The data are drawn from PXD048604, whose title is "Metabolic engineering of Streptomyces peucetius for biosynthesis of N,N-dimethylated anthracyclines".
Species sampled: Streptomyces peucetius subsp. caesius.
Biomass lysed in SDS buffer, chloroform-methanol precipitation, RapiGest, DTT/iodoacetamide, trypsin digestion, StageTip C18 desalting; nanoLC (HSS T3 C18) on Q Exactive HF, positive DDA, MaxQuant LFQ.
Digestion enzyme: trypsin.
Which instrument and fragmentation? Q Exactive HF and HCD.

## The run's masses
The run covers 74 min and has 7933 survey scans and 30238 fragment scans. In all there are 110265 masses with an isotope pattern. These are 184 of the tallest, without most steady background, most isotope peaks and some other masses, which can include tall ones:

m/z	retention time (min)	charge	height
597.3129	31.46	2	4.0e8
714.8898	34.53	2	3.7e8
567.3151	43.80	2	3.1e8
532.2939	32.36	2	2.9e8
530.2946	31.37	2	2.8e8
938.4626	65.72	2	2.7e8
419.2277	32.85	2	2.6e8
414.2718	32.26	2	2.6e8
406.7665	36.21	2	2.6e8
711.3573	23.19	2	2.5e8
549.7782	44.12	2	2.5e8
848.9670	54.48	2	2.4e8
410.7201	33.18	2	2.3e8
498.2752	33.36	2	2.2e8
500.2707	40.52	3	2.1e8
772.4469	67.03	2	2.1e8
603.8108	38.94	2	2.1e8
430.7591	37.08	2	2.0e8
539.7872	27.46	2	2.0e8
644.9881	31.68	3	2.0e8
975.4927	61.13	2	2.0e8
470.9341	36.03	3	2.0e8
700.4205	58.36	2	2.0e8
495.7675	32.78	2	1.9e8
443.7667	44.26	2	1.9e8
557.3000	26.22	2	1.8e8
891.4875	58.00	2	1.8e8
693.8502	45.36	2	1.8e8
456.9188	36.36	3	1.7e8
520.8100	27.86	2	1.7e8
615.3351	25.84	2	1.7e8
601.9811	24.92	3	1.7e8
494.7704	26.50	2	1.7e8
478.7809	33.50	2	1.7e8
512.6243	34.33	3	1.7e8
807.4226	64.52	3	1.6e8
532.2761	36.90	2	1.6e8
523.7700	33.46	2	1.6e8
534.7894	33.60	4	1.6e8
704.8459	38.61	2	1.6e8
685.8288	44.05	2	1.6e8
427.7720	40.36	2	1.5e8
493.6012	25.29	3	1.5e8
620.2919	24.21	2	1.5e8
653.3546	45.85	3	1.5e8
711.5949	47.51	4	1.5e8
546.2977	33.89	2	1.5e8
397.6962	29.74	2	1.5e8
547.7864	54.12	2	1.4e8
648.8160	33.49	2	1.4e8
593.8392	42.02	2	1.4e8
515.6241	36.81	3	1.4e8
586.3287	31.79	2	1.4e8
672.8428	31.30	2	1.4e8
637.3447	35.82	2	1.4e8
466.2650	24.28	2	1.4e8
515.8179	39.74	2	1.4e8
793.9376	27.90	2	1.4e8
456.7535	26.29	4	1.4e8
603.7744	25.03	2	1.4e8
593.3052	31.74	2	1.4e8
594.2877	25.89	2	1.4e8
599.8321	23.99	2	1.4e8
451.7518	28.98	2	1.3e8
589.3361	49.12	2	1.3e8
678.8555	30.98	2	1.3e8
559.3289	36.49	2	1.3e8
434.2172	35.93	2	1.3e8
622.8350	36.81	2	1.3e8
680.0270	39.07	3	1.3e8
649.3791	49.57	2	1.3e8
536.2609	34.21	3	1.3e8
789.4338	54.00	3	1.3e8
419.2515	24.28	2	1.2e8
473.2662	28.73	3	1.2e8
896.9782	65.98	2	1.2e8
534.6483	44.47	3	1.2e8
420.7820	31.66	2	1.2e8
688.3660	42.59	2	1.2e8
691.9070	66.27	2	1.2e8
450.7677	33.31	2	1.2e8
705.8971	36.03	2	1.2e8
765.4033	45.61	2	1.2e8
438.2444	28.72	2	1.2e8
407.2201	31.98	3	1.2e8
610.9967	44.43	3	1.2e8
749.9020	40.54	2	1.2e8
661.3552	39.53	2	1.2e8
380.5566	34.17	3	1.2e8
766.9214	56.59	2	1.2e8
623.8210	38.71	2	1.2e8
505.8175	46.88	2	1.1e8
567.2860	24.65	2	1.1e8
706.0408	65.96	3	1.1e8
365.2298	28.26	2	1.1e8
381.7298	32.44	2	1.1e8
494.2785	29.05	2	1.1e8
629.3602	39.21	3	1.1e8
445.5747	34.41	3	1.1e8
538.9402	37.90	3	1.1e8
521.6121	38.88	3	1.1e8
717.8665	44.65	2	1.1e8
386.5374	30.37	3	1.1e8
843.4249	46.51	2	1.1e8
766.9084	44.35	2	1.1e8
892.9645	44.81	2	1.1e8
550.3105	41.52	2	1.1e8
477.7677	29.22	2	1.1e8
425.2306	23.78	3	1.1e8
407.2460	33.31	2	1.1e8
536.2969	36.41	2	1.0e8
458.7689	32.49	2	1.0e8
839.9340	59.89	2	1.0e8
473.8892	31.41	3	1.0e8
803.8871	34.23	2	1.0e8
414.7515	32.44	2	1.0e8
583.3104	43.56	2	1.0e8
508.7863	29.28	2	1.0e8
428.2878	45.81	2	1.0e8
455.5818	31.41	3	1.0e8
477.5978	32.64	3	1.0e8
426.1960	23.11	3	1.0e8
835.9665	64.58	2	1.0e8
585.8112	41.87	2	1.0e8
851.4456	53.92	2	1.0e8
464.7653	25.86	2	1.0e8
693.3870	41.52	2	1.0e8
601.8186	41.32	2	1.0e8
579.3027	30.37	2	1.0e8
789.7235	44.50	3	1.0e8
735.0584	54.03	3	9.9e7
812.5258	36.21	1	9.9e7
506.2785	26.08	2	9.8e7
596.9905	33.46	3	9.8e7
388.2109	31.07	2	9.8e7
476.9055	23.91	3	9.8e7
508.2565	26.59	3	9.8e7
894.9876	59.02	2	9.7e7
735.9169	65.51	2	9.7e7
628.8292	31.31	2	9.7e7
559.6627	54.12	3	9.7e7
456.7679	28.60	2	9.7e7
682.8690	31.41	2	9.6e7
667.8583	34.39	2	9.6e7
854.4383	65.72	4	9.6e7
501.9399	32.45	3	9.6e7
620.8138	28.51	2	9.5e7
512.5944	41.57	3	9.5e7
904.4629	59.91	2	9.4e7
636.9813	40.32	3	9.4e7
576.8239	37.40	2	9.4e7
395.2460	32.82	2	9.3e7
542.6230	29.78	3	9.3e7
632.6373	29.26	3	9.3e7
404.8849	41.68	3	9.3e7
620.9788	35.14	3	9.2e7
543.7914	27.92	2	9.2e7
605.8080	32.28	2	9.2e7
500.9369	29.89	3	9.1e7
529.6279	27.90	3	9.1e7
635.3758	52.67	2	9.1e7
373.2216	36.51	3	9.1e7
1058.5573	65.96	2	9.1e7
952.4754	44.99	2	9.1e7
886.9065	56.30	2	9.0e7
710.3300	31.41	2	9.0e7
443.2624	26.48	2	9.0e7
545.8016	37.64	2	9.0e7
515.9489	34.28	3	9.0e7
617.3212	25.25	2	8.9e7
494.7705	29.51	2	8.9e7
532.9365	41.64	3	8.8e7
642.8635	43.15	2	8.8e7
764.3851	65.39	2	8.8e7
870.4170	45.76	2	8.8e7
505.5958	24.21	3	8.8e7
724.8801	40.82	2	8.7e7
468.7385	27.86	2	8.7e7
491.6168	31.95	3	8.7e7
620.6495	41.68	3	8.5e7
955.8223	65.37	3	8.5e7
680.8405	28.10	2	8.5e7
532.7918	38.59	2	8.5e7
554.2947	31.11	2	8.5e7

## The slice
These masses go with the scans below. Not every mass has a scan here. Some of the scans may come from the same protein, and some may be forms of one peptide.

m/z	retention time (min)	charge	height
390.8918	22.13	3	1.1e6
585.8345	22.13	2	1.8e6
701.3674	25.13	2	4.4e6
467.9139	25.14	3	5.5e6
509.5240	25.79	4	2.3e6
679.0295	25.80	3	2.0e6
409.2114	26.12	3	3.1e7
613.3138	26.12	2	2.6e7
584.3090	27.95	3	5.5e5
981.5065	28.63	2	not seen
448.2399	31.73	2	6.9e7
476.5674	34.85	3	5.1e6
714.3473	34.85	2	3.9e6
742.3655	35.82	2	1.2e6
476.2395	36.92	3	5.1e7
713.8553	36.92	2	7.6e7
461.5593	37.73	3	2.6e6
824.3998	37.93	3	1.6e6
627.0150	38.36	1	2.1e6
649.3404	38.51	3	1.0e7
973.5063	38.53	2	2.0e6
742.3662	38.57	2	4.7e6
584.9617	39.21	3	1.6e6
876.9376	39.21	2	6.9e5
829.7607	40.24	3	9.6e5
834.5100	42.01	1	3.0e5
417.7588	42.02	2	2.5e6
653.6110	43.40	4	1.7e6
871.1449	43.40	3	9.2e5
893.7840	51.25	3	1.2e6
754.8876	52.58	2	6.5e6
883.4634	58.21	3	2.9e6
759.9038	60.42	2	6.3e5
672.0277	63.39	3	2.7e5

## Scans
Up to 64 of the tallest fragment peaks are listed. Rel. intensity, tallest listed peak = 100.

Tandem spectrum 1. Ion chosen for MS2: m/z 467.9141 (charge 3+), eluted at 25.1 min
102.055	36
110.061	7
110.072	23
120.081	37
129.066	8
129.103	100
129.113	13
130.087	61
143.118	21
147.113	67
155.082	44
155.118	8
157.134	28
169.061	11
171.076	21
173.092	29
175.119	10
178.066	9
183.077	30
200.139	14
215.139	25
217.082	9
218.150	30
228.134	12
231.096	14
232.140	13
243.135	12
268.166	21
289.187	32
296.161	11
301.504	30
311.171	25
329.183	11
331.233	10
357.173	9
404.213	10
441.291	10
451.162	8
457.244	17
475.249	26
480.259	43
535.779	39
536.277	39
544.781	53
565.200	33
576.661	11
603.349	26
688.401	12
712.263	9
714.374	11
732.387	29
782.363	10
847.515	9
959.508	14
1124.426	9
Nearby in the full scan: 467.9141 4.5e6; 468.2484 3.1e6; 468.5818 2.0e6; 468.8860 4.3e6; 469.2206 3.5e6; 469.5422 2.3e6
What it could be:
  EAIEGGIEKADAAK (near certain)
From: ATP synthase subunit b (atpF, A0ABY6IEN9)
Annotated peaks: [(102.055, "a1+"), (129.103, "y1-H2O+"), (130.087, "y1-NH3+"), (147.113, "y1+"), (173.092, "a2+"), (183.077, "b2-H2O+"), (200.139, "y2-H2O+"), (215.139, "int. IE-CO"), (218.150, "y2+"), (228.134, "int. GGI"), (243.135, "int. IE"), (289.187, "y3+"), (296.161, "b3-H2O+"), (311.171, "int. EKA-H2O"), (329.183, "int. EKA"), (404.213, "y4+"), (457.244, "y5-H2O+"), (475.249, "y5+"), (480.259, "y10++"), (535.779, "y11-H2O++"), (536.277, "y11-NH3++"), (544.781, "y11++"), (603.349, "y6+"), (714.374, "y7-H2O+"), (732.387, "y7+"), (959.508, "y10+")]

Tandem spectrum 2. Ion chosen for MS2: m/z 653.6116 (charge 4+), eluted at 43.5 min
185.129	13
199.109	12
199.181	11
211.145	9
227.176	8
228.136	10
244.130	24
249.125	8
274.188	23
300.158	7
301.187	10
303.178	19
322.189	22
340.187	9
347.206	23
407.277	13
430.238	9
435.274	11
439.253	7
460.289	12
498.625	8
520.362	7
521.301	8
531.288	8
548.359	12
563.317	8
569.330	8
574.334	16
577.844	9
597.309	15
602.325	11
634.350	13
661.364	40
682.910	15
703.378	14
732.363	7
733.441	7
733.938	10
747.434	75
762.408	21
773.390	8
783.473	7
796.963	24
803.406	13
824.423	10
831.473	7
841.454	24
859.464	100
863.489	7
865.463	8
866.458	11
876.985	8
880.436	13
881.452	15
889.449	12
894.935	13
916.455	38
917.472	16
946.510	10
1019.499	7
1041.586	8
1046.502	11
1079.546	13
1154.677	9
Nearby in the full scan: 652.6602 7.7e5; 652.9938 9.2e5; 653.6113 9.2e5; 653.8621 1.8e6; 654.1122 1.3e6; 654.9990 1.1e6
What it could be:
  LLAHLAEHRIPLEVC(+57.02)PTSNIATR (near certain)
Annotated peaks: [(185.129, "int. LA"), (199.109, "int. PT"), (199.181, "a2+"), (211.145, "int. IP"), (227.176, "b2+"), (228.136, "int. NI"), (322.189, "int. LAH"), (340.187, "int. PLE"), (347.206, "y3+"), (407.277, "a4+"), (430.238, "y8++"), (435.274, "b4+"), (439.253, "int. PLEV"), (460.289, "y4+"), (498.625, "b13+++"), (520.362, "a5+"), (521.301, "b9++"), (548.359, "b5+"), (569.330, "b10-NH3++"), (574.334, "y5+"), (577.844, "b10++"), (661.364, "y6+"), (682.910, "b12++"), (747.434, "b13++"), (762.408, "y7+"), (796.963, "b14++"), (841.454, "y8-H2O+"), (859.464, "y8+"), (876.985, "b15++"), (1019.499, "y9+"), (1041.586, "b9+"), (1154.677, "b10+")]

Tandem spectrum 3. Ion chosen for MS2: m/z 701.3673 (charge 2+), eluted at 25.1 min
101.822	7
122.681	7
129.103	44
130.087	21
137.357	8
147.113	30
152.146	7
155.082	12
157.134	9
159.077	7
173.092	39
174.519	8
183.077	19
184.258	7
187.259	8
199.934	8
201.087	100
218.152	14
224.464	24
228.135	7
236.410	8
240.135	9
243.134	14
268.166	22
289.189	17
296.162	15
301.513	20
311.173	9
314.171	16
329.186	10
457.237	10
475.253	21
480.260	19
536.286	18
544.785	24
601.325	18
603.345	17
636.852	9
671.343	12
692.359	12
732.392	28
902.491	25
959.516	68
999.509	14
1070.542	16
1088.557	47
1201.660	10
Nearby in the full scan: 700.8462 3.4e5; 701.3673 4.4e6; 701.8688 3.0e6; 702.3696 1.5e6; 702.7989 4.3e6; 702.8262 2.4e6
Same neutral mass as scan 1, in a different charge state and at about the same time. Shared peaks include that scan's y2+, y3+, y5+, y6+, y7+, y10+, y10++ and y11++.
What it could be:
  EAIEGGIEKADAAK (near certain)
From: ATP synthase subunit b (atpF, A0ABY6IEN9)
Annotated peaks: [(129.103, "y1-H2O+"), (130.087, "y1-NH3+"), (147.113, "y1+"), (173.092, "a2+"), (183.077, "b2-H2O+"), (201.087, "b2+"), (218.152, "y2+"), (228.135, "int. GGI"), (243.134, "int. IE"), (289.189, "y3+"), (296.162, "b3-H2O+"), (314.171, "b3+"), (457.237, "y5-H2O+"), (475.253, "y5+"), (480.260, "y10++"), (544.785, "y11++"), (601.325, "y12++"), (603.345, "y6+"), (636.852, "y13++"), (692.359, "precursor-H2O++"), (732.392, "y7+"), (902.491, "y9+"), (959.516, "y10+"), (1070.542, "y11-H2O+"), (1088.557, "y11+"), (1201.660, "y12+")]

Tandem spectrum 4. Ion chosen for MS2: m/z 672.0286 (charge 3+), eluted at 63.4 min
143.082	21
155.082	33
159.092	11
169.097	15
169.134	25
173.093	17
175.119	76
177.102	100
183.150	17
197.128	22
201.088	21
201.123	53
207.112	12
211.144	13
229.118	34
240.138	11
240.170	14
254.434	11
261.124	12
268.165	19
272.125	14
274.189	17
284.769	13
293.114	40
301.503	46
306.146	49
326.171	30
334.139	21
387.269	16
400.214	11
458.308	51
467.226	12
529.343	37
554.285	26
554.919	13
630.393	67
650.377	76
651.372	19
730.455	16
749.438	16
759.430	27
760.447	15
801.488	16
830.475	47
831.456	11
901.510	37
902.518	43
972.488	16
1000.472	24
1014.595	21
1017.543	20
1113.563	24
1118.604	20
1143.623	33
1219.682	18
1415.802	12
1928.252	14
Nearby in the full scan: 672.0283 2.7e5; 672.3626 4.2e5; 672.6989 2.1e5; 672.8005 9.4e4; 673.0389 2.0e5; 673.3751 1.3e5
What it could be:
  AAYEVVTHELAAETAALVR (near certain)
Annotated peaks: [(143.082, "b2+"), (175.119, "y1+"), (272.125, "int. AAE"), (274.189, "y2+"), (306.146, "b3+"), (387.269, "y3+"), (458.308, "y4+"), (467.226, "int. VTHE"), (529.343, "y5+"), (630.393, "y6+"), (759.430, "y7+"), (830.475, "y8+"), (901.510, "y9+"), (1000.472, "b9+"), (1014.595, "y10+"), (1113.563, "b10+"), (1143.623, "y11+")]

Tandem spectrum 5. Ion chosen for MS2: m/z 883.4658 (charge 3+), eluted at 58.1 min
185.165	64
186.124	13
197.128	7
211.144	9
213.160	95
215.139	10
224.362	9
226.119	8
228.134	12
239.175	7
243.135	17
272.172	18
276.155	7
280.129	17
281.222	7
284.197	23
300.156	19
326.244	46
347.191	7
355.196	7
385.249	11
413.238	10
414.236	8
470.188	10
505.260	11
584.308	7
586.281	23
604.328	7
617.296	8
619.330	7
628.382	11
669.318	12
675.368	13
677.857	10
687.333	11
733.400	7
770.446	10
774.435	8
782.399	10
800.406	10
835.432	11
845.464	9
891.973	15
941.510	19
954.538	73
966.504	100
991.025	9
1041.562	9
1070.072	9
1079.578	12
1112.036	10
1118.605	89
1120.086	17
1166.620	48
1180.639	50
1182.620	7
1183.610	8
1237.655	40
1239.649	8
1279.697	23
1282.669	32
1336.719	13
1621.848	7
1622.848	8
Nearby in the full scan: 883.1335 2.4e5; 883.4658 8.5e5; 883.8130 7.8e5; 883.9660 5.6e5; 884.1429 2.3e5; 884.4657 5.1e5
What it could be:
  IVLVGEDGGWGDLVAPSHAVAVSAAEK with an M+1 precursor (near certain)
Annotated peaks: [(185.165, "a2+"), (213.160, "b2+"), (276.155, "y2+"), (284.197, "int. LVA"), (326.244, "b3+"), (347.191, "y3+"), (355.196, "int. VAPS"), (414.236, "y9-H2O++"), (505.260, "y5+"), (604.328, "y6+"), (619.330, "y13++"), (675.368, "y7+"), (774.435, "y8+"), (845.464, "y9+"), (1112.036, "y23++"), (1166.620, "y12+"), (1237.655, "y13+"), (1336.719, "y14+"), (1621.848, "y17+"), (1622.848, "y17+ M+1")]

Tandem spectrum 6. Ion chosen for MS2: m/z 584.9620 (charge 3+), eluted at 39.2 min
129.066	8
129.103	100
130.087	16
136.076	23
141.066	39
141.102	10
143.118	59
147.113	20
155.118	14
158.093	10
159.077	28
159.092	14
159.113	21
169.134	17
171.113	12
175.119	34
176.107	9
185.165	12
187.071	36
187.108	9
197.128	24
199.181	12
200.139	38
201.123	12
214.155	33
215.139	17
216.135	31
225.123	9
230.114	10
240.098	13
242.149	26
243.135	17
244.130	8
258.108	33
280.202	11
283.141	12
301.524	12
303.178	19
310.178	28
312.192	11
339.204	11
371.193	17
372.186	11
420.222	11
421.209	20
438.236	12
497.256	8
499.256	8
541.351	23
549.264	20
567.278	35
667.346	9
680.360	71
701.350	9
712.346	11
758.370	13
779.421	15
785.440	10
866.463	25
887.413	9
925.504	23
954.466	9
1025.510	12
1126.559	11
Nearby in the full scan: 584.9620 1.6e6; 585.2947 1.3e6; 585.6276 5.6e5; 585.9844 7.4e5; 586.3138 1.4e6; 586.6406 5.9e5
What it could be:
  ADAAKTEAESVLEQYK (near certain)
From: ATP synthase subunit b (atpF, A0ABY6IEN9)
Annotated peaks: [(129.103, "y1-H2O+"), (130.087, "y1-NH3+"), (136.076, "immonium Y"), (147.113, "y1+"), (159.077, "a2+"), (187.071, "b2+"), (230.114, "a3+"), (240.098, "b3-H2O+"), (258.108, "b3+"), (310.178, "y2+"), (371.193, "int. LEQ"), (420.222, "y3-H2O+"), (421.209, "y3-NH3+"), (438.236, "y3+"), (499.256, "y13+++"), (549.264, "y4-H2O+"), (567.278, "y4+"), (680.360, "y5+"), (758.370, "b8+"), (866.463, "y7+"), (887.413, "b9+")]

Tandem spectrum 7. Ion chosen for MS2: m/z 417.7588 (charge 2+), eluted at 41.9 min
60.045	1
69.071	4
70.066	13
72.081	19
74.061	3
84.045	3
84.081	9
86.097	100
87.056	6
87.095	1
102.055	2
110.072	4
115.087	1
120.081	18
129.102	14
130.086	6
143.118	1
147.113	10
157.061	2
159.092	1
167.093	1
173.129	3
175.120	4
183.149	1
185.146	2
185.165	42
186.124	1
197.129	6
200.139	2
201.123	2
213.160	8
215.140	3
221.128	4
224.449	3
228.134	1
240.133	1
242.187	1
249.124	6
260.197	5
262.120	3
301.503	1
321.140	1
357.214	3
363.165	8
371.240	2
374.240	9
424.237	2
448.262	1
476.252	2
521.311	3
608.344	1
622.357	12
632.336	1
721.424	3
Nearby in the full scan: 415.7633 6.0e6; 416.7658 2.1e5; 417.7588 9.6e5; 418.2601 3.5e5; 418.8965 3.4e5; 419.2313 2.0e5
What it could be:
  IVTFNLK (near certain)
Annotated peaks: [(72.081, "immonium V"), (74.061, "immonium T"), (84.081, "immonium K-NH3"), (86.097, "immonium L/I"), (87.056, "immonium N"), (120.081, "immonium F"), (129.102, "y1-H2O+"), (130.086, "y1-NH3+"), (147.113, "y1+"), (173.129, "int. VT-CO"), (185.165, "a2+"), (200.139, "int. NL-CO"), (201.123, "int. VT"), (213.160, "b2+"), (221.128, "int. TF-CO"), (228.134, "int. NL"), (242.187, "y2-H2O+"), (249.124, "int. TF"), (260.197, "y2+"), (262.120, "int. FN"), (357.214, "y3-NH3+"), (363.165, "int. TFN"), (374.240, "y3+"), (476.252, "int. TFNL"), (521.311, "y4+"), (622.357, "y5+"), (721.424, "y6+")]

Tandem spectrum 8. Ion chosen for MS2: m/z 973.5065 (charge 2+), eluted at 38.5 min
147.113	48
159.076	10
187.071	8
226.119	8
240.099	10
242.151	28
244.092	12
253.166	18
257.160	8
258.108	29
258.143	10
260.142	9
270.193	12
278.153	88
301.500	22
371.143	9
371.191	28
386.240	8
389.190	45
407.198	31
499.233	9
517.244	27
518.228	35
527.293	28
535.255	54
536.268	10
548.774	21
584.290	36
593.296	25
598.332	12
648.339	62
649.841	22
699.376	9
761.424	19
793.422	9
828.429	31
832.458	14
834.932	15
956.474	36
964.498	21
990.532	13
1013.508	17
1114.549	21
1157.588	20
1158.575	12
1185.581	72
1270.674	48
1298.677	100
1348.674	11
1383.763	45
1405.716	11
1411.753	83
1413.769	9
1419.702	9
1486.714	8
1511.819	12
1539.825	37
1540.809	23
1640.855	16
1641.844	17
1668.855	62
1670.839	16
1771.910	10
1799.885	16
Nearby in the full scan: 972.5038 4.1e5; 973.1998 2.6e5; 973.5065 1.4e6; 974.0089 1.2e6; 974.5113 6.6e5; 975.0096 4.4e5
What it could be:
  LRQEATEQGTAIIQEMK (near certain)
From: ATP synthase subunit b (atpF, A0ABY6IEN9)
Annotated peaks: [(147.113, "y1+"), (159.076, "int. GT"), (240.099, "int. QE-H2O"), (242.151, "int. IQ"), (253.166, "b2-NH3+"), (258.108, "int. QE"), (260.142, "y2-H2O+"), (270.193, "b2+"), (278.153, "y2+"), (371.191, "int. IQE"), (389.190, "y3-H2O+"), (407.198, "y3+"), (517.244, "y4-H2O+"), (518.228, "y4-NH3+"), (527.293, "b4+"), (535.255, "y4+"), (548.774, "b10-H2O++"), (584.290, "b11-H2O++"), (593.296, "b11++"), (598.332, "b5+"), (648.339, "y5+"), (649.841, "b12++"), (699.376, "b6+"), (761.424, "y6+"), (828.429, "b7+"), (832.458, "y7+"), (834.932, "b15++"), (956.474, "b8+"), (964.498, "precursor-H2O++"), (990.532, "y9+"), (1013.508, "b9+"), (1114.549, "b10+"), (1157.588, "a11+"), (1185.581, "b11+"), (1270.674, "a12+"), (1298.677, "b12+"), (1348.674, "y12+"), (1383.763, "a13+"), (1411.753, "b13+"), (1419.702, "y13+"), (1511.819, "a14+"), (1539.825, "b14+"), (1640.855, "a15+"), (1668.855, "b15+"), (1771.910, "a16+"), (1799.885, "b16+")]

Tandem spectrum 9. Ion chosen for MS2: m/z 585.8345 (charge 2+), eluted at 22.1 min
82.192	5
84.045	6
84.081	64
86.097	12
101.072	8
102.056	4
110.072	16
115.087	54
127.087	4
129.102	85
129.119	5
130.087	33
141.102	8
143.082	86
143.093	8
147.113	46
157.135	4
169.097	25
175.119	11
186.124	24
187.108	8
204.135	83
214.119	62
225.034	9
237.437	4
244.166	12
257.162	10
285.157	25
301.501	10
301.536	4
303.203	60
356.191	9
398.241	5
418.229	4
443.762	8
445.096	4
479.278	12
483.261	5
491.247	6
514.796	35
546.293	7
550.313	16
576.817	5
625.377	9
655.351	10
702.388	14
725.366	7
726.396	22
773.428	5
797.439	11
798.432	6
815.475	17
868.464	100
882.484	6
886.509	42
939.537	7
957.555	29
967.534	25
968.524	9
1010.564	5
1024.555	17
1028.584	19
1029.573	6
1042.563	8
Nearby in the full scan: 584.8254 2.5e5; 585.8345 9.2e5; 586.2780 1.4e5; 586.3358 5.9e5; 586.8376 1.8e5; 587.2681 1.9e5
What it could be:
  AAAAALRQDVGK (near certain)
From: ATP synthase subunit b (atpF, A0ABY6IEN9)
Annotated peaks: [(84.045, "immonium Q-NH3"), (84.081, "immonium K-NH3"), (86.097, "immonium L/I"), (101.072, "immonium Q"), (115.087, "a2+"), (129.102, "y1-H2O+"), (130.087, "y1-NH3+"), (143.082, "b2+"), (147.113, "y1+"), (186.124, "a3+"), (187.108, "y2-NH3+"), (204.135, "y2+"), (214.119, "b3+"), (257.162, "a4+"), (285.157, "b4+"), (303.203, "y3+"), (356.191, "b5+"), (418.229, "y4+"), (443.762, "y8++"), (479.278, "y9++"), (514.796, "y10++"), (546.293, "y5+"), (550.313, "y11++"), (625.377, "b7+"), (702.388, "y6+"), (815.475, "y7+"), (868.464, "b9+"), (886.509, "y8+"), (939.537, "y9-H2O+"), (957.555, "y9+"), (967.534, "b10+"), (1024.555, "b11+"), (1028.584, "y10+")]

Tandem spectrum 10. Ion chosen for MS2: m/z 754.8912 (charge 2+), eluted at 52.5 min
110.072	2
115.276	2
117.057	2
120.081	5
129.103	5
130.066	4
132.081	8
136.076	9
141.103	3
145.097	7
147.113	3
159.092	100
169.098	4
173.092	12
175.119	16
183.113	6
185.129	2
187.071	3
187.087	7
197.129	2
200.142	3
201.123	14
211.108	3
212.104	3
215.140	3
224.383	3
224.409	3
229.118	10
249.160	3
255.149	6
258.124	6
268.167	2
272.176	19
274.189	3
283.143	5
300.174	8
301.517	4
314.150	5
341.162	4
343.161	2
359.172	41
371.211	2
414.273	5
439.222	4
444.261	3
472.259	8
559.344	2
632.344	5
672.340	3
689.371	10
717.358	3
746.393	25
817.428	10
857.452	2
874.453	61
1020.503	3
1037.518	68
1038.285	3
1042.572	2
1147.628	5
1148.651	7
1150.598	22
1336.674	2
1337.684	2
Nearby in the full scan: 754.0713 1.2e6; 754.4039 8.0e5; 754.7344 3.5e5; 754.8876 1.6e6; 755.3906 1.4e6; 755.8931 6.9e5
What it could be:
  TAWLYGAGGPNFVR (near certain)
Annotated peaks: [(120.081, "immonium F"), (136.076, "immonium Y"), (145.097, "a2+"), (159.092, "immonium W"), (173.092, "b2+"), (175.119, "y1+"), (212.104, "int. PN"), (258.124, "int. AW"), (274.189, "y2+"), (341.162, "b3-H2O+"), (359.172, "b3+"), (444.261, "a4+"), (472.259, "b4+"), (632.344, "y5+"), (672.340, "y6-NH3+"), (689.371, "y6+"), (746.393, "y7+"), (817.428, "y8+"), (874.453, "y9+"), (1020.503, "y10-NH3+"), (1037.518, "y10+"), (1150.598, "y11+"), (1336.674, "y12+"), (1337.684, "y12+ M+1")]

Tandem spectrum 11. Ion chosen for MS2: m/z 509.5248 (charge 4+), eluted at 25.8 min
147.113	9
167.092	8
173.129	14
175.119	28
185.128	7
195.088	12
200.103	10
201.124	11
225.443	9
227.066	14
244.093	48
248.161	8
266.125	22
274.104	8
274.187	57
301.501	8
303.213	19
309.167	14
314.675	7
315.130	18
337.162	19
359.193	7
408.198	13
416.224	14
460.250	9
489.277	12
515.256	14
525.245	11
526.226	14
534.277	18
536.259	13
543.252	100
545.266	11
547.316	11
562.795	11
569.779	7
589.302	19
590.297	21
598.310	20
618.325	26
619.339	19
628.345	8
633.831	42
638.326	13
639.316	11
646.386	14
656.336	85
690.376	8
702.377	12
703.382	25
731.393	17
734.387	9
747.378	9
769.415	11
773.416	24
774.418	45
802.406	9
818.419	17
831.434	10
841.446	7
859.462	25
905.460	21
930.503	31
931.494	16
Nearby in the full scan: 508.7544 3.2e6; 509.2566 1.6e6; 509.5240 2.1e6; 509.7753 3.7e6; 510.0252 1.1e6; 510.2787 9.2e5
What it could be:
  QREEIIAAGHAQIEADRK (very likely)
  QREEIIAAGHAQLEADRK (long shot)
From: ATP synthase subunit b (atpF, A0ABY6IEN9)
Annotated peaks (top candidate): [(147.113, "y1+"), (167.092, "int. GH-CO"), (185.128, "int. IA"), (195.088, "int. GH"), (200.103, "int. AQ"), (266.125, "int. AGH"), (303.213, "y2+"), (337.162, "int. HAQ"), (489.277, "y4+"), (515.256, "a4+"), (525.245, "b4-H2O+"), (526.226, "b4-NH3+"), (534.277, "y9++"), (543.252, "b4+"), (562.795, "y10++"), (589.302, "y11-H2O++"), (598.310, "y11++"), (618.325, "y5+"), (628.345, "a5+"), (633.831, "y12++"), (638.326, "b5-H2O+"), (639.316, "b5-NH3+"), (656.336, "b5+"), (690.376, "y13++"), (731.393, "y6+"), (769.415, "b6+"), (841.446, "y7-H2O+"), (859.462, "y7+"), (930.503, "y8+")]

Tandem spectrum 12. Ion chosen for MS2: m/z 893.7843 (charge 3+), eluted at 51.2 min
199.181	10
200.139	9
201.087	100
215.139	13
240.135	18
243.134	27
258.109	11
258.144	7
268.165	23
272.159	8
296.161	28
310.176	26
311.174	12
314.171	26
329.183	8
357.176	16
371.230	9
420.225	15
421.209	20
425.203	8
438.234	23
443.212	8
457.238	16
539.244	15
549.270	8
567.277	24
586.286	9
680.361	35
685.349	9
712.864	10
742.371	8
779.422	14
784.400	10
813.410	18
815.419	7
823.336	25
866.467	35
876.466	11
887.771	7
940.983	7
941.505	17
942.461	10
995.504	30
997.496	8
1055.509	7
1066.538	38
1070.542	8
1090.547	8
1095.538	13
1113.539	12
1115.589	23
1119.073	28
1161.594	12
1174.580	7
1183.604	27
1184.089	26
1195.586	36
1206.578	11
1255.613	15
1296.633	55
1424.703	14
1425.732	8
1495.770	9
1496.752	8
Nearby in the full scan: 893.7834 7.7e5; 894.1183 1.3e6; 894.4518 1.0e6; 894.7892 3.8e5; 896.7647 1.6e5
Relative to scan 6, this peptide measures about 926.47 Da heavier. Shared peaks include scan 6's y2+, y3+, y4+, y5+ and y7+. Shifted by that mass: that scan's b2+ to 1113.539 (b11+ here).
What it could be:
  EAIEGGIEKADAAKTEAESVLEQYK (near certain)
From: ATP synthase subunit b (atpF, A0ABY6IEN9)
Annotated peaks: [(200.139, "int. KA"), (201.087, "b2+"), (215.139, "int. IE-CO"), (240.135, "int. EK-H2O"), (243.134, "int. IE"), (258.109, "int. EQ"), (258.144, "int. EK"), (296.161, "b3-H2O+"), (310.176, "y2+"), (311.174, "int. EKA-H2O"), (314.171, "b3+"), (329.183, "int. EKA"), (357.176, "int. IEGG"), (371.230, "int. IEK"), (420.225, "y3-H2O+"), (421.209, "y3-NH3+"), (425.203, "b4-H2O+"), (438.234, "y3+"), (443.212, "b4+"), (539.244, "b6-H2O+"), (549.270, "y4-H2O+"), (567.277, "y4+"), (680.361, "y5+"), (712.864, "y12++"), (779.422, "y6+"), (866.467, "y7+"), (887.771, "precursor-H2O+++"), (940.983, "y17++"), (995.504, "y8+"), (1066.538, "y9+"), (1090.547, "y20++"), (1095.538, "b11-H2O+"), (1113.539, "b11+"), (1119.073, "y21++"), (1174.580, "y22-H2O++"), (1183.604, "y22++"), (1195.586, "y10+"), (1255.613, "b13+"), (1296.633, "y11+"), (1495.770, "y13+")]

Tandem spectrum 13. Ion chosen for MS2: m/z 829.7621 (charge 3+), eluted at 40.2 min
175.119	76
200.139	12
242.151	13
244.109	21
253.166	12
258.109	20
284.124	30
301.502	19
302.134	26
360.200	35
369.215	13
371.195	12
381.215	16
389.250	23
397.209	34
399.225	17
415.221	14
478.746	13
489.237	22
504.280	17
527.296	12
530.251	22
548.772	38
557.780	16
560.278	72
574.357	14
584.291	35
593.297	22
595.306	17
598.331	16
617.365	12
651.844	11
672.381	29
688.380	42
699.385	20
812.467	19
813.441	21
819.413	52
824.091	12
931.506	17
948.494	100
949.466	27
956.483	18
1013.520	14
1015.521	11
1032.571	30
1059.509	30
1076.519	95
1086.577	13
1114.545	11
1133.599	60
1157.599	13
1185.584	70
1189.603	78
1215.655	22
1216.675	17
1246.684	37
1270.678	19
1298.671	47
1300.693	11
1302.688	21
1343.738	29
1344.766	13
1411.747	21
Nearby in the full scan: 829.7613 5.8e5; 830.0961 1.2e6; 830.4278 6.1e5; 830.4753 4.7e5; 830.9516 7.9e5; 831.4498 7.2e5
Relative to scan 8, this peptide measures about 541.27 Da heavier. Shared peaks include that scan's b6+, b8+, b9+, b10+, b11+, b11++, b12+ and b13+. Moved by the same mass: scan 8's y1+ to 688.380 (y6+ here), y2+ to 819.413 (y7+ here), y4+ to 1076.519 (y9+ here), y5+ to 1189.603 (y10+ here), y6+ to 1302.688 (y11+ here).
What it could be:
  LRQEATEQGTAIIQEMKAEGQR (near certain)
From: ATP synthase subunit b (atpF, A0ABY6IEN9)
Annotated peaks: [(175.119, "y1+"), (200.139, "int. KA"), (242.151, "int. IQ"), (253.166, "b2-NH3+"), (258.109, "int. QE"), (284.124, "int. EAT-H2O"), (302.134, "int. EAT"), (360.200, "y3+"), (371.195, "int. IQE"), (478.746, "b8++"), (489.237, "y4+"), (527.296, "b4+"), (530.251, "y9-NH3++"), (548.772, "b10-H2O++"), (557.780, "b10++"), (560.278, "y5+"), (584.291, "b11-H2O++"), (593.297, "b11++"), (595.306, "y10++"), (598.331, "b5+"), (651.844, "y11++"), (688.380, "y6+"), (699.385, "b6+"), (819.413, "y7+"), (824.091, "precursor-NH3+++"), (956.483, "b8+"), (1013.520, "b9+"), (1059.509, "y9-NH3+"), (1076.519, "y9+"), (1114.545, "b10+"), (1157.599, "a11+"), (1185.584, "b11+"), (1189.603, "y10+"), (1270.678, "a12+"), (1298.671, "b12+"), (1302.688, "y11+"), (1411.747, "b13+")]

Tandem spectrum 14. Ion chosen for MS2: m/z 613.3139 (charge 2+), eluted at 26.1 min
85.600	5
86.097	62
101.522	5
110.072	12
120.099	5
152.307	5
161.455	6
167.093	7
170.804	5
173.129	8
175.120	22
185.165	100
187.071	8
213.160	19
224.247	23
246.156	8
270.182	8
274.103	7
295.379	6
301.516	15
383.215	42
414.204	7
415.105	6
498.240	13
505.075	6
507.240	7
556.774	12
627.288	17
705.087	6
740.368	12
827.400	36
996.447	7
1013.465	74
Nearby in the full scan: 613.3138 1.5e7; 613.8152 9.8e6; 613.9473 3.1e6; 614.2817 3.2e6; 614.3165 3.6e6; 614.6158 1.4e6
What it could be:
  LVGESLEDHAR (near certain)
From: ATP synthase subunit b (atpF, A0ABY6IEN9)
Annotated peaks: [(86.097, "immonium L/I"), (110.072, "immonium H"), (175.120, "y1+"), (185.165, "a2+"), (187.071, "int. GE"), (213.160, "b2+"), (246.156, "y2+"), (270.182, "b3+"), (274.103, "int. GES"), (383.215, "y3+"), (414.204, "y7++"), (498.240, "y4+"), (507.240, "y9++"), (556.774, "y10++"), (627.288, "y5+"), (740.368, "y6+"), (827.400, "y7+"), (996.447, "y9-NH3+"), (1013.465, "y9+")]

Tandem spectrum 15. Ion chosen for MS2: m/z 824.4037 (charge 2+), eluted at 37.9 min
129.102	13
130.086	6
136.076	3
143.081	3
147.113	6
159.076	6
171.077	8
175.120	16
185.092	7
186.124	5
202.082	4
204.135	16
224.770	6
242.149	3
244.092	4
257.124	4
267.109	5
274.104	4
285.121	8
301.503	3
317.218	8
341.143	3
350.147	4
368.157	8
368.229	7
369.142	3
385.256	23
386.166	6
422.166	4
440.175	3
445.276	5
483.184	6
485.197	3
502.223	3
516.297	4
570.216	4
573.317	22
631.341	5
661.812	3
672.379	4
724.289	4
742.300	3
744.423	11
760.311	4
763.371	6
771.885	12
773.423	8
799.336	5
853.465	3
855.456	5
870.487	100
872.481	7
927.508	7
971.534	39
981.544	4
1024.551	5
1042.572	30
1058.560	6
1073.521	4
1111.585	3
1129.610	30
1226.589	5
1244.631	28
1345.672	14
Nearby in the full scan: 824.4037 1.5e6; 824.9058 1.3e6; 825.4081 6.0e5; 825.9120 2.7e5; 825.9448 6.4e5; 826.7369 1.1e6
What it could be: no reliable match

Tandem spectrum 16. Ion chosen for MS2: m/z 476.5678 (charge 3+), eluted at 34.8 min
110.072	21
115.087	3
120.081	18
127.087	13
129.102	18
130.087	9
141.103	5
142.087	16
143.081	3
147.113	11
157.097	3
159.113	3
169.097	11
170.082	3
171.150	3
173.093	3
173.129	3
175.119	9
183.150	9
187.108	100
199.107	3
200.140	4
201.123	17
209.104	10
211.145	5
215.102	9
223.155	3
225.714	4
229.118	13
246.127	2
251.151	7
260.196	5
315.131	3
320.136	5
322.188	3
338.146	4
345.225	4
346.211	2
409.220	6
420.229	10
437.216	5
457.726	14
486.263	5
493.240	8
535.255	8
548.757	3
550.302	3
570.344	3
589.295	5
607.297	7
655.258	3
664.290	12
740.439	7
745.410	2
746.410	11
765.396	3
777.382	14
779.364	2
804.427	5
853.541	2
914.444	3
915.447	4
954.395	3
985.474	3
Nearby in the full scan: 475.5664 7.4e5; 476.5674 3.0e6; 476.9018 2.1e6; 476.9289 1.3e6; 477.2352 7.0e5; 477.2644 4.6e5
What it could be:
  DVVEAHLEN(+0.98)C(+57.02)LK (near certain)
Annotated peaks: [(110.072, "immonium H"), (129.102, "y1-H2O+"), (130.087, "y1-NH3+"), (147.113, "y1+"), (187.108, "a2+"), (201.123, "int. VE-CO"), (209.104, "int. AH"), (215.102, "b2+"), (223.155, "int. HL-CO"), (229.118, "int. VE"), (251.151, "int. HL"), (260.196, "y2+"), (320.136, "int. EAH-H2O"), (322.188, "int. AHL"), (338.146, "int. EAH"), (420.229, "y3+"), (437.216, "int. VEAH"), (457.726, "y7++"), (493.240, "y8++"), (535.255, "y4+"), (548.757, "y9-H2O++"), (607.297, "y10++"), (664.290, "y5+"), (777.382, "y6+"), (914.444, "y7+"), (985.474, "y8+")]

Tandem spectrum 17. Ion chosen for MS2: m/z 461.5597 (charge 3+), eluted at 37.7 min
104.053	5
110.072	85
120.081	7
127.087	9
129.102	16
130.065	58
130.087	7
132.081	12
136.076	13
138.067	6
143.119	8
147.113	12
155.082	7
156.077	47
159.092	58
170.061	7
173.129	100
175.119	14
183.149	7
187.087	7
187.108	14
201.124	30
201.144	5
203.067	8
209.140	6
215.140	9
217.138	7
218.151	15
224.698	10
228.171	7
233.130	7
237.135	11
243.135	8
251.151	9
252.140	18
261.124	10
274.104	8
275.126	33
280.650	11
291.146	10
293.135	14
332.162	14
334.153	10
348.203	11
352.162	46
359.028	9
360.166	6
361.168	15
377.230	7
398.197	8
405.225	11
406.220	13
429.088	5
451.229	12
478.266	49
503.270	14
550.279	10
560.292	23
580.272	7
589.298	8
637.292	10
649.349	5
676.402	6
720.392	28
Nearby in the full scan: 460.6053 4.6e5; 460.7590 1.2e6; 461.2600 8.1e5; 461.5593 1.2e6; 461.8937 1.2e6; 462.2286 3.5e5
What it could be:
  DVHVEGWGPLHH (near certain)
Annotated peaks: [(110.072, "immonium H"), (138.067, "y1-H2O+"), (156.077, "y1+"), (159.092, "immonium W"), (187.108, "a2+"), (252.140, "y4++"), (275.126, "y2-H2O+"), (280.650, "y5++"), (293.135, "y2+"), (334.153, "b3-H2O+"), (348.203, "int. PLH"), (352.162, "b3+"), (405.225, "int. GPLH"), (406.220, "y3+"), (451.229, "b4+"), (503.270, "y4+"), (560.292, "y5+"), (580.272, "b5+"), (637.292, "b6+")]

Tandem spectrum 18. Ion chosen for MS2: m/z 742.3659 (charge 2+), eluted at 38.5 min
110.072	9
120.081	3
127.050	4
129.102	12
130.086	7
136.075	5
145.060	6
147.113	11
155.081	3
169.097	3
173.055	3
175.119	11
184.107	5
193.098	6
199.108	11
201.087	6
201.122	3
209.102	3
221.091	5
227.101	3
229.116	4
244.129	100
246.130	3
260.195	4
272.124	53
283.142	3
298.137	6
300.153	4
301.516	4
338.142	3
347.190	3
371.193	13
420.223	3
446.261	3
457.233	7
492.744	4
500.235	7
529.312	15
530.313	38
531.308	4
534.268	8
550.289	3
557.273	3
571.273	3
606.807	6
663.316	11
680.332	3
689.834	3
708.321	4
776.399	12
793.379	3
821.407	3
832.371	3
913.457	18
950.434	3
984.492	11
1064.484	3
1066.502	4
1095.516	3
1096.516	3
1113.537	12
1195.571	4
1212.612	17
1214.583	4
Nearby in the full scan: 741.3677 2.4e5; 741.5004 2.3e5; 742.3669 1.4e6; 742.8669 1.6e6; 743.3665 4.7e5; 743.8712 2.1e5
Against scan 16, this peptide measures about 56.04 Da heavier. Recurring here: that scan's y1+, y2+ and y3+.
What it could be:
  (+57.02)-DVVEAHLENC(+57.02)LK (likely)
  D(+57.02)VVEAHLENC(+57.02)LK (long shot)
Annotated peaks (top candidate): [(110.072, "immonium H"), (129.102, "y1-H2O+"), (130.086, "y1-NH3+"), (145.060, "a1+"), (147.113, "y1+"), (173.055, "b1+"), (201.087, "int. EA"), (201.122, "int. VE-CO"), (209.102, "int. AH"), (229.116, "int. VE"), (244.129, "a2+"), (260.195, "y2+"), (272.124, "b2+"), (371.193, "b3+"), (420.223, "y3+"), (457.233, "y7++"), (492.744, "y8++"), (500.235, "b4+"), (534.268, "y4+"), (557.273, "y9++"), (571.273, "b5+"), (606.807, "y10++"), (663.316, "y5+"), (776.399, "y6+"), (821.407, "b7+"), (913.457, "y7+"), (984.492, "y8+"), (1095.516, "y9-H2O+"), (1096.516, "y9-NH3+"), (1113.537, "y9+"), (1195.571, "y10-NH3+"), (1212.612, "y10+")]

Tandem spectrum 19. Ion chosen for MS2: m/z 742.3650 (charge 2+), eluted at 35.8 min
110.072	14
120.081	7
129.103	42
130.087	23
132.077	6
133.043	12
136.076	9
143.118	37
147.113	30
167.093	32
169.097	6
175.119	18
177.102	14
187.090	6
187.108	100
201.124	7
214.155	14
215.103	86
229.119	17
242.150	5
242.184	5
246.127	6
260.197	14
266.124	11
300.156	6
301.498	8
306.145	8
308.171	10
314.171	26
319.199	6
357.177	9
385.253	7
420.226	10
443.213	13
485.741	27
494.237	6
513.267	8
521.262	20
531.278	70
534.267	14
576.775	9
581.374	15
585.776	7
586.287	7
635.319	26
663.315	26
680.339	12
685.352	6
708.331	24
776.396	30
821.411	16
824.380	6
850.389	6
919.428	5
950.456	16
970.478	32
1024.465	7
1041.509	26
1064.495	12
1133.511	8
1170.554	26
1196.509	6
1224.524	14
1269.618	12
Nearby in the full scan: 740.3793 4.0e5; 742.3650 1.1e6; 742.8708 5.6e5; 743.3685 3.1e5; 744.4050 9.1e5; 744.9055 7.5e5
Compared with scan 16, this peptide measures about 56.03 Da heavier. Recurring here: that scan's b2+, y1+, y2+ and y3+. Moved by the same mass, divided by the ion's charge: that scan's y7+ to 970.478, y7++ to 485.741, y8+ to 1041.509, y8++ to 521.262, y10++ to 635.319.
What it could be:
  DVVEAH(+57.02)LENC(+57.02)LK (very likely)
Annotated peaks: [(110.072, "immonium H"), (129.103, "y1-H2O+"), (130.087, "y1-NH3+"), (133.043, "immonium C(cam)"), (147.113, "y1+"), (187.108, "a2+"), (201.124, "int. VE-CO"), (215.103, "b2+"), (229.119, "int. VE"), (242.184, "y2-H2O+"), (260.197, "y2+"), (266.124, "int. AH(+57.02)"), (300.156, "int. VEA"), (308.171, "int. H(+57.02)L"), (314.171, "b3+"), (357.177, "int. LEN"), (420.226, "y3+"), (443.213, "b4+"), (485.741, "y7++"), (494.237, "int. VEAH(+57.02)"), (521.262, "y8++"), (534.267, "y4+"), (576.775, "y9-H2O++"), (585.776, "y9++"), (635.319, "y10++"), (663.315, "y5+"), (680.339, "a6+"), (708.331, "b6+"), (776.396, "y6+"), (821.411, "b7+"), (950.456, "b8+"), (970.478, "y7+"), (1041.509, "y8+"), (1064.495, "b9+"), (1170.554, "y9+"), (1224.524, "b10+"), (1269.618, "y10+")]

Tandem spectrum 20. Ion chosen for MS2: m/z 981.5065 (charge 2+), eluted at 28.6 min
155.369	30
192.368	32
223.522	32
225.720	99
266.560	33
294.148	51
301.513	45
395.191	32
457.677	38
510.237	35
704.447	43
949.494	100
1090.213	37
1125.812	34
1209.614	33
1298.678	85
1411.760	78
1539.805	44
Relative to scan 8, the neutral mass is about 16.00 Da heavier. Recurring here: scan 8's b12+, b13+ and b14+. Shifted by that mass: scan 8's y2+ to 294.148.
What it could be:
  LRQEATEQGTAIIQEM(+15.99)K (very likely)
From: ATP synthase subunit b (atpF, A0ABY6IEN9)
Annotated peaks: [(294.148, "y2+"), (949.494, "y8+"), (1298.678, "b12+"), (1411.760, "b13+"), (1539.805, "b14+")]

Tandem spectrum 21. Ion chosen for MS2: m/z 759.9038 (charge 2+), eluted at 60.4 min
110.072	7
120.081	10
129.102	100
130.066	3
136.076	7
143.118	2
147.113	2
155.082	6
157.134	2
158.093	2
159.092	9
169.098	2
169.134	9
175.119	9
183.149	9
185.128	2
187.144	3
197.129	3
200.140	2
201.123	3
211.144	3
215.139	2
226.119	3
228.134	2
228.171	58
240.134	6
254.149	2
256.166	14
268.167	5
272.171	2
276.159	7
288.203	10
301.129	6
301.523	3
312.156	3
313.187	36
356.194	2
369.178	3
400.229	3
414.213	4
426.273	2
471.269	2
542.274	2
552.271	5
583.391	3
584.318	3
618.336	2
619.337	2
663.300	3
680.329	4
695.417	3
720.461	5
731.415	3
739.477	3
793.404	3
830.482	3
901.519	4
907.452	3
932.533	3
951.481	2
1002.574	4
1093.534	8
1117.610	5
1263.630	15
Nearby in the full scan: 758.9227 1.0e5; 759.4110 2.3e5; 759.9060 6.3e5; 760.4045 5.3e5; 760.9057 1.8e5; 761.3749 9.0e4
What it could be:
  (+57.02)-VVGIWNLQFEKE (likely)
Annotated peaks: [(120.081, "immonium F"), (129.102, "a1+"), (159.092, "immonium W"), (200.140, "int. NL-CO"), (228.134, "int. NL"), (228.171, "a2+"), (256.166, "b2+"), (276.159, "y2+"), (301.129, "int. WN"), (313.187, "b3+"), (356.194, "int. NLQ"), (414.213, "int. IWN"), (426.273, "b4+"), (542.274, "int. WNLQ"), (552.271, "y4+"), (663.300, "y5-NH3+"), (680.329, "y5+"), (793.404, "y6+"), (907.452, "y7+"), (1093.534, "y8+"), (1263.630, "y10+")]

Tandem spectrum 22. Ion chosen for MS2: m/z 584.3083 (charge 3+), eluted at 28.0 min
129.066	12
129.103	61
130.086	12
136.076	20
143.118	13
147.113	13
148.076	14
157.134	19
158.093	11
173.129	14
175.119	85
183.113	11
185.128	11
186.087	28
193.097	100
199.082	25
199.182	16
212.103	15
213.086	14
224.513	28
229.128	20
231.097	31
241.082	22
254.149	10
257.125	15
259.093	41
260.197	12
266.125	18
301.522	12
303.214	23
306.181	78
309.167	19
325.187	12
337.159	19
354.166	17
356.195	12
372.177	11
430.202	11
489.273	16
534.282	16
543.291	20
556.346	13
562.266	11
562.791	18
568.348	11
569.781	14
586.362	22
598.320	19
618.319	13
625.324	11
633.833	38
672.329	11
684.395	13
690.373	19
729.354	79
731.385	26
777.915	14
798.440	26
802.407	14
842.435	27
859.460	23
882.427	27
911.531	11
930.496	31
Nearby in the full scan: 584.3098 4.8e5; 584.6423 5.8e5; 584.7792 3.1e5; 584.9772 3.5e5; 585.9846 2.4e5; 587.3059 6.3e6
Compared with scan 11, the neutral mass is about 284.17 Da lighter. Shared peaks include that scan's y5+, y7+, y8+, y9++, y10++, y11++, y12++ and y13++. Shifted by that mass: that scan's b5+ to 372.177 (b3+ here).
What it could be:
  EEIIAAGHAQIEADRK (very likely)
  EEIIAAGHAQLEADRK (long shot)
From: ATP synthase subunit b (atpF, A0ABY6IEN9)
Annotated peaks (top candidate): [(129.103, "y1-H2O+"), (130.086, "y1-NH3+"), (147.113, "y1+"), (231.097, "a2+"), (241.082, "b2-H2O+"), (259.093, "b2+"), (266.125, "int. AGH"), (303.214, "y2+"), (337.159, "int. HAQ"), (354.166, "b3-H2O+"), (372.177, "b3+"), (489.273, "y4+"), (534.282, "y9++"), (562.791, "y10++"), (598.320, "y11++"), (618.319, "y5+"), (625.324, "y12-NH3++"), (633.833, "y12++"), (690.373, "y13++"), (842.435, "y7-NH3+"), (859.460, "y7+"), (930.496, "y8+")]

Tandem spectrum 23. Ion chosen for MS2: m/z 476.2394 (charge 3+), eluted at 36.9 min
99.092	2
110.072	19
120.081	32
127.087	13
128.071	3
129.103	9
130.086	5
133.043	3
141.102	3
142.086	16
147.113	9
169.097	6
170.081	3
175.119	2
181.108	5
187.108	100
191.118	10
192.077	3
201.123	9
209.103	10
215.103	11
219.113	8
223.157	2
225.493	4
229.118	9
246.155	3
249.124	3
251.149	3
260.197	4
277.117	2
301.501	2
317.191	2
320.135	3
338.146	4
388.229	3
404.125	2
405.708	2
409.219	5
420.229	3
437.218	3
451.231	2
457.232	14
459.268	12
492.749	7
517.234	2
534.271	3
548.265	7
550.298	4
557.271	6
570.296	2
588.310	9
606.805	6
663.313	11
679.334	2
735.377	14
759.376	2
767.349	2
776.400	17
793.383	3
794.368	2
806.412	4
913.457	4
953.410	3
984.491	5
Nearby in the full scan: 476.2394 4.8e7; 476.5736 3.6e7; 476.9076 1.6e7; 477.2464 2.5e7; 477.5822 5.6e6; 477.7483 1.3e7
Against scan 19, the neutral mass is about 57.02 Da lighter. The peaks in common include scan 19's b2+, y1+, y2+, y3+, y4+, y5+ and y6+. Moved by the same mass, divided by the ion's charge: that scan's y7+ to 913.457, y7++ to 457.232, y8+ to 984.491, y8++ to 492.749, y9++ to 557.271.
What it could be:
  DVVEAHLENC(+57.02)LK (near certain)
Annotated peaks: [(110.072, "immonium H"), (129.103, "y1-H2O+"), (130.086, "y1-NH3+"), (133.043, "immonium C(cam)"), (147.113, "y1+"), (181.108, "int. AH-CO"), (187.108, "a2+"), (201.123, "int. VE-CO"), (209.103, "int. AH"), (215.103, "b2+"), (223.157, "int. HL-CO"), (229.118, "int. VE"), (251.149, "int. HL"), (260.197, "y2+"), (320.135, "int. EAH-H2O"), (338.146, "int. EAH"), (404.125, "int. ENC(+57.02)"), (420.229, "y3+"), (437.218, "int. VEAH"), (451.231, "int. EAHL"), (457.232, "y7++"), (492.749, "y8++"), (534.271, "y4+"), (548.265, "y9-H2O++"), (557.271, "y9++"), (606.805, "y10++"), (663.313, "y5+"), (759.376, "y6-NH3+"), (776.400, "y6+"), (913.457, "y7+"), (984.491, "y8+")]

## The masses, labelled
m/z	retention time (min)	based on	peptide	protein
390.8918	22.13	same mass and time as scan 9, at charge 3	AAAAALRQDVGK	atpF
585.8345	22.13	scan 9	AAAAALRQDVGK	atpF
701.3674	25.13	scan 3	EAIEGGIEKADAAK	atpF
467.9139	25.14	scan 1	EAIEGGIEKADAAK	atpF
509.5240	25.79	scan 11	QREEIIAAGHAQIEADRK	atpF
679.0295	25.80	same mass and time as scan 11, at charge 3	QREEIIAAGHAQIEADRK	atpF
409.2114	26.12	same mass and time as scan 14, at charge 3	LVGESLEDHAR	atpF
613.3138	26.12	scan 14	LVGESLEDHAR	atpF
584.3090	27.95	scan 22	EEIIAAGHAQIEADRK	atpF
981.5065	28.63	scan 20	LRQEATEQGTAIIQEM(+15.99)K	atpF
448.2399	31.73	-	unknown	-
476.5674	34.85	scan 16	DVVEAHLEN(+0.98)C(+57.02)LK	-
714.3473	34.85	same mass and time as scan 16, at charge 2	DVVEAHLEN(+0.98)C(+57.02)LK	-
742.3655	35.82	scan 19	DVVEAH(+57.02)LENC(+57.02)LK	-
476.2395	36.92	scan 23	DVVEAHLENC(+57.02)LK	-
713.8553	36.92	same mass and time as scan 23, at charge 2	DVVEAHLENC(+57.02)LK	-
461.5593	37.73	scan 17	DVHVEGWGPLHH	-
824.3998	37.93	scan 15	unknown	-
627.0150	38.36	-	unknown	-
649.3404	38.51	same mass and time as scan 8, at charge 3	LRQEATEQGTAIIQEMK	atpF
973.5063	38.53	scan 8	LRQEATEQGTAIIQEMK	atpF
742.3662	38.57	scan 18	(+57.02)-DVVEAHLENC(+57.02)LK (site uncertain)	-
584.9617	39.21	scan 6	ADAAKTEAESVLEQYK	atpF
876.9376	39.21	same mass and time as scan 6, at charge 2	ADAAKTEAESVLEQYK	atpF
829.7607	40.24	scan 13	LRQEATEQGTAIIQEMKAEGQR	atpF
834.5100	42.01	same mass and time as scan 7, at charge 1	IVTFNLK	-
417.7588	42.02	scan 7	IVTFNLK	-
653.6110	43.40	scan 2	LLAHLAEHRIPLEVC(+57.02)PTSNIATR	-
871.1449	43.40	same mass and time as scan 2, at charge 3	LLAHLAEHRIPLEVC(+57.02)PTSNIATR	-
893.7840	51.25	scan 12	EAIEGGIEKADAAKTEAESVLEQYK	atpF
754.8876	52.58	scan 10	TAWLYGAGGPNFVR	-
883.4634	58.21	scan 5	IVLVGEDGGWGDLVAPSHAVAVSAAEK with an M+1 precursor	-
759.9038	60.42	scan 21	(+57.02)-VVGIWNLQFEKE (uncertain)	-
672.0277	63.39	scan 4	AAYEVVTHELAAETAALVR	-

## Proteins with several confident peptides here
- Scans 1, 3, 6, 8, 9, 11, 12, 13, 14, 20 and 22: 9 peptides of ATP synthase subunit b (atpF, A0ABY6IEN9). These scans cover residues 54-78, 91-142 and 151-161 of its 184 residues.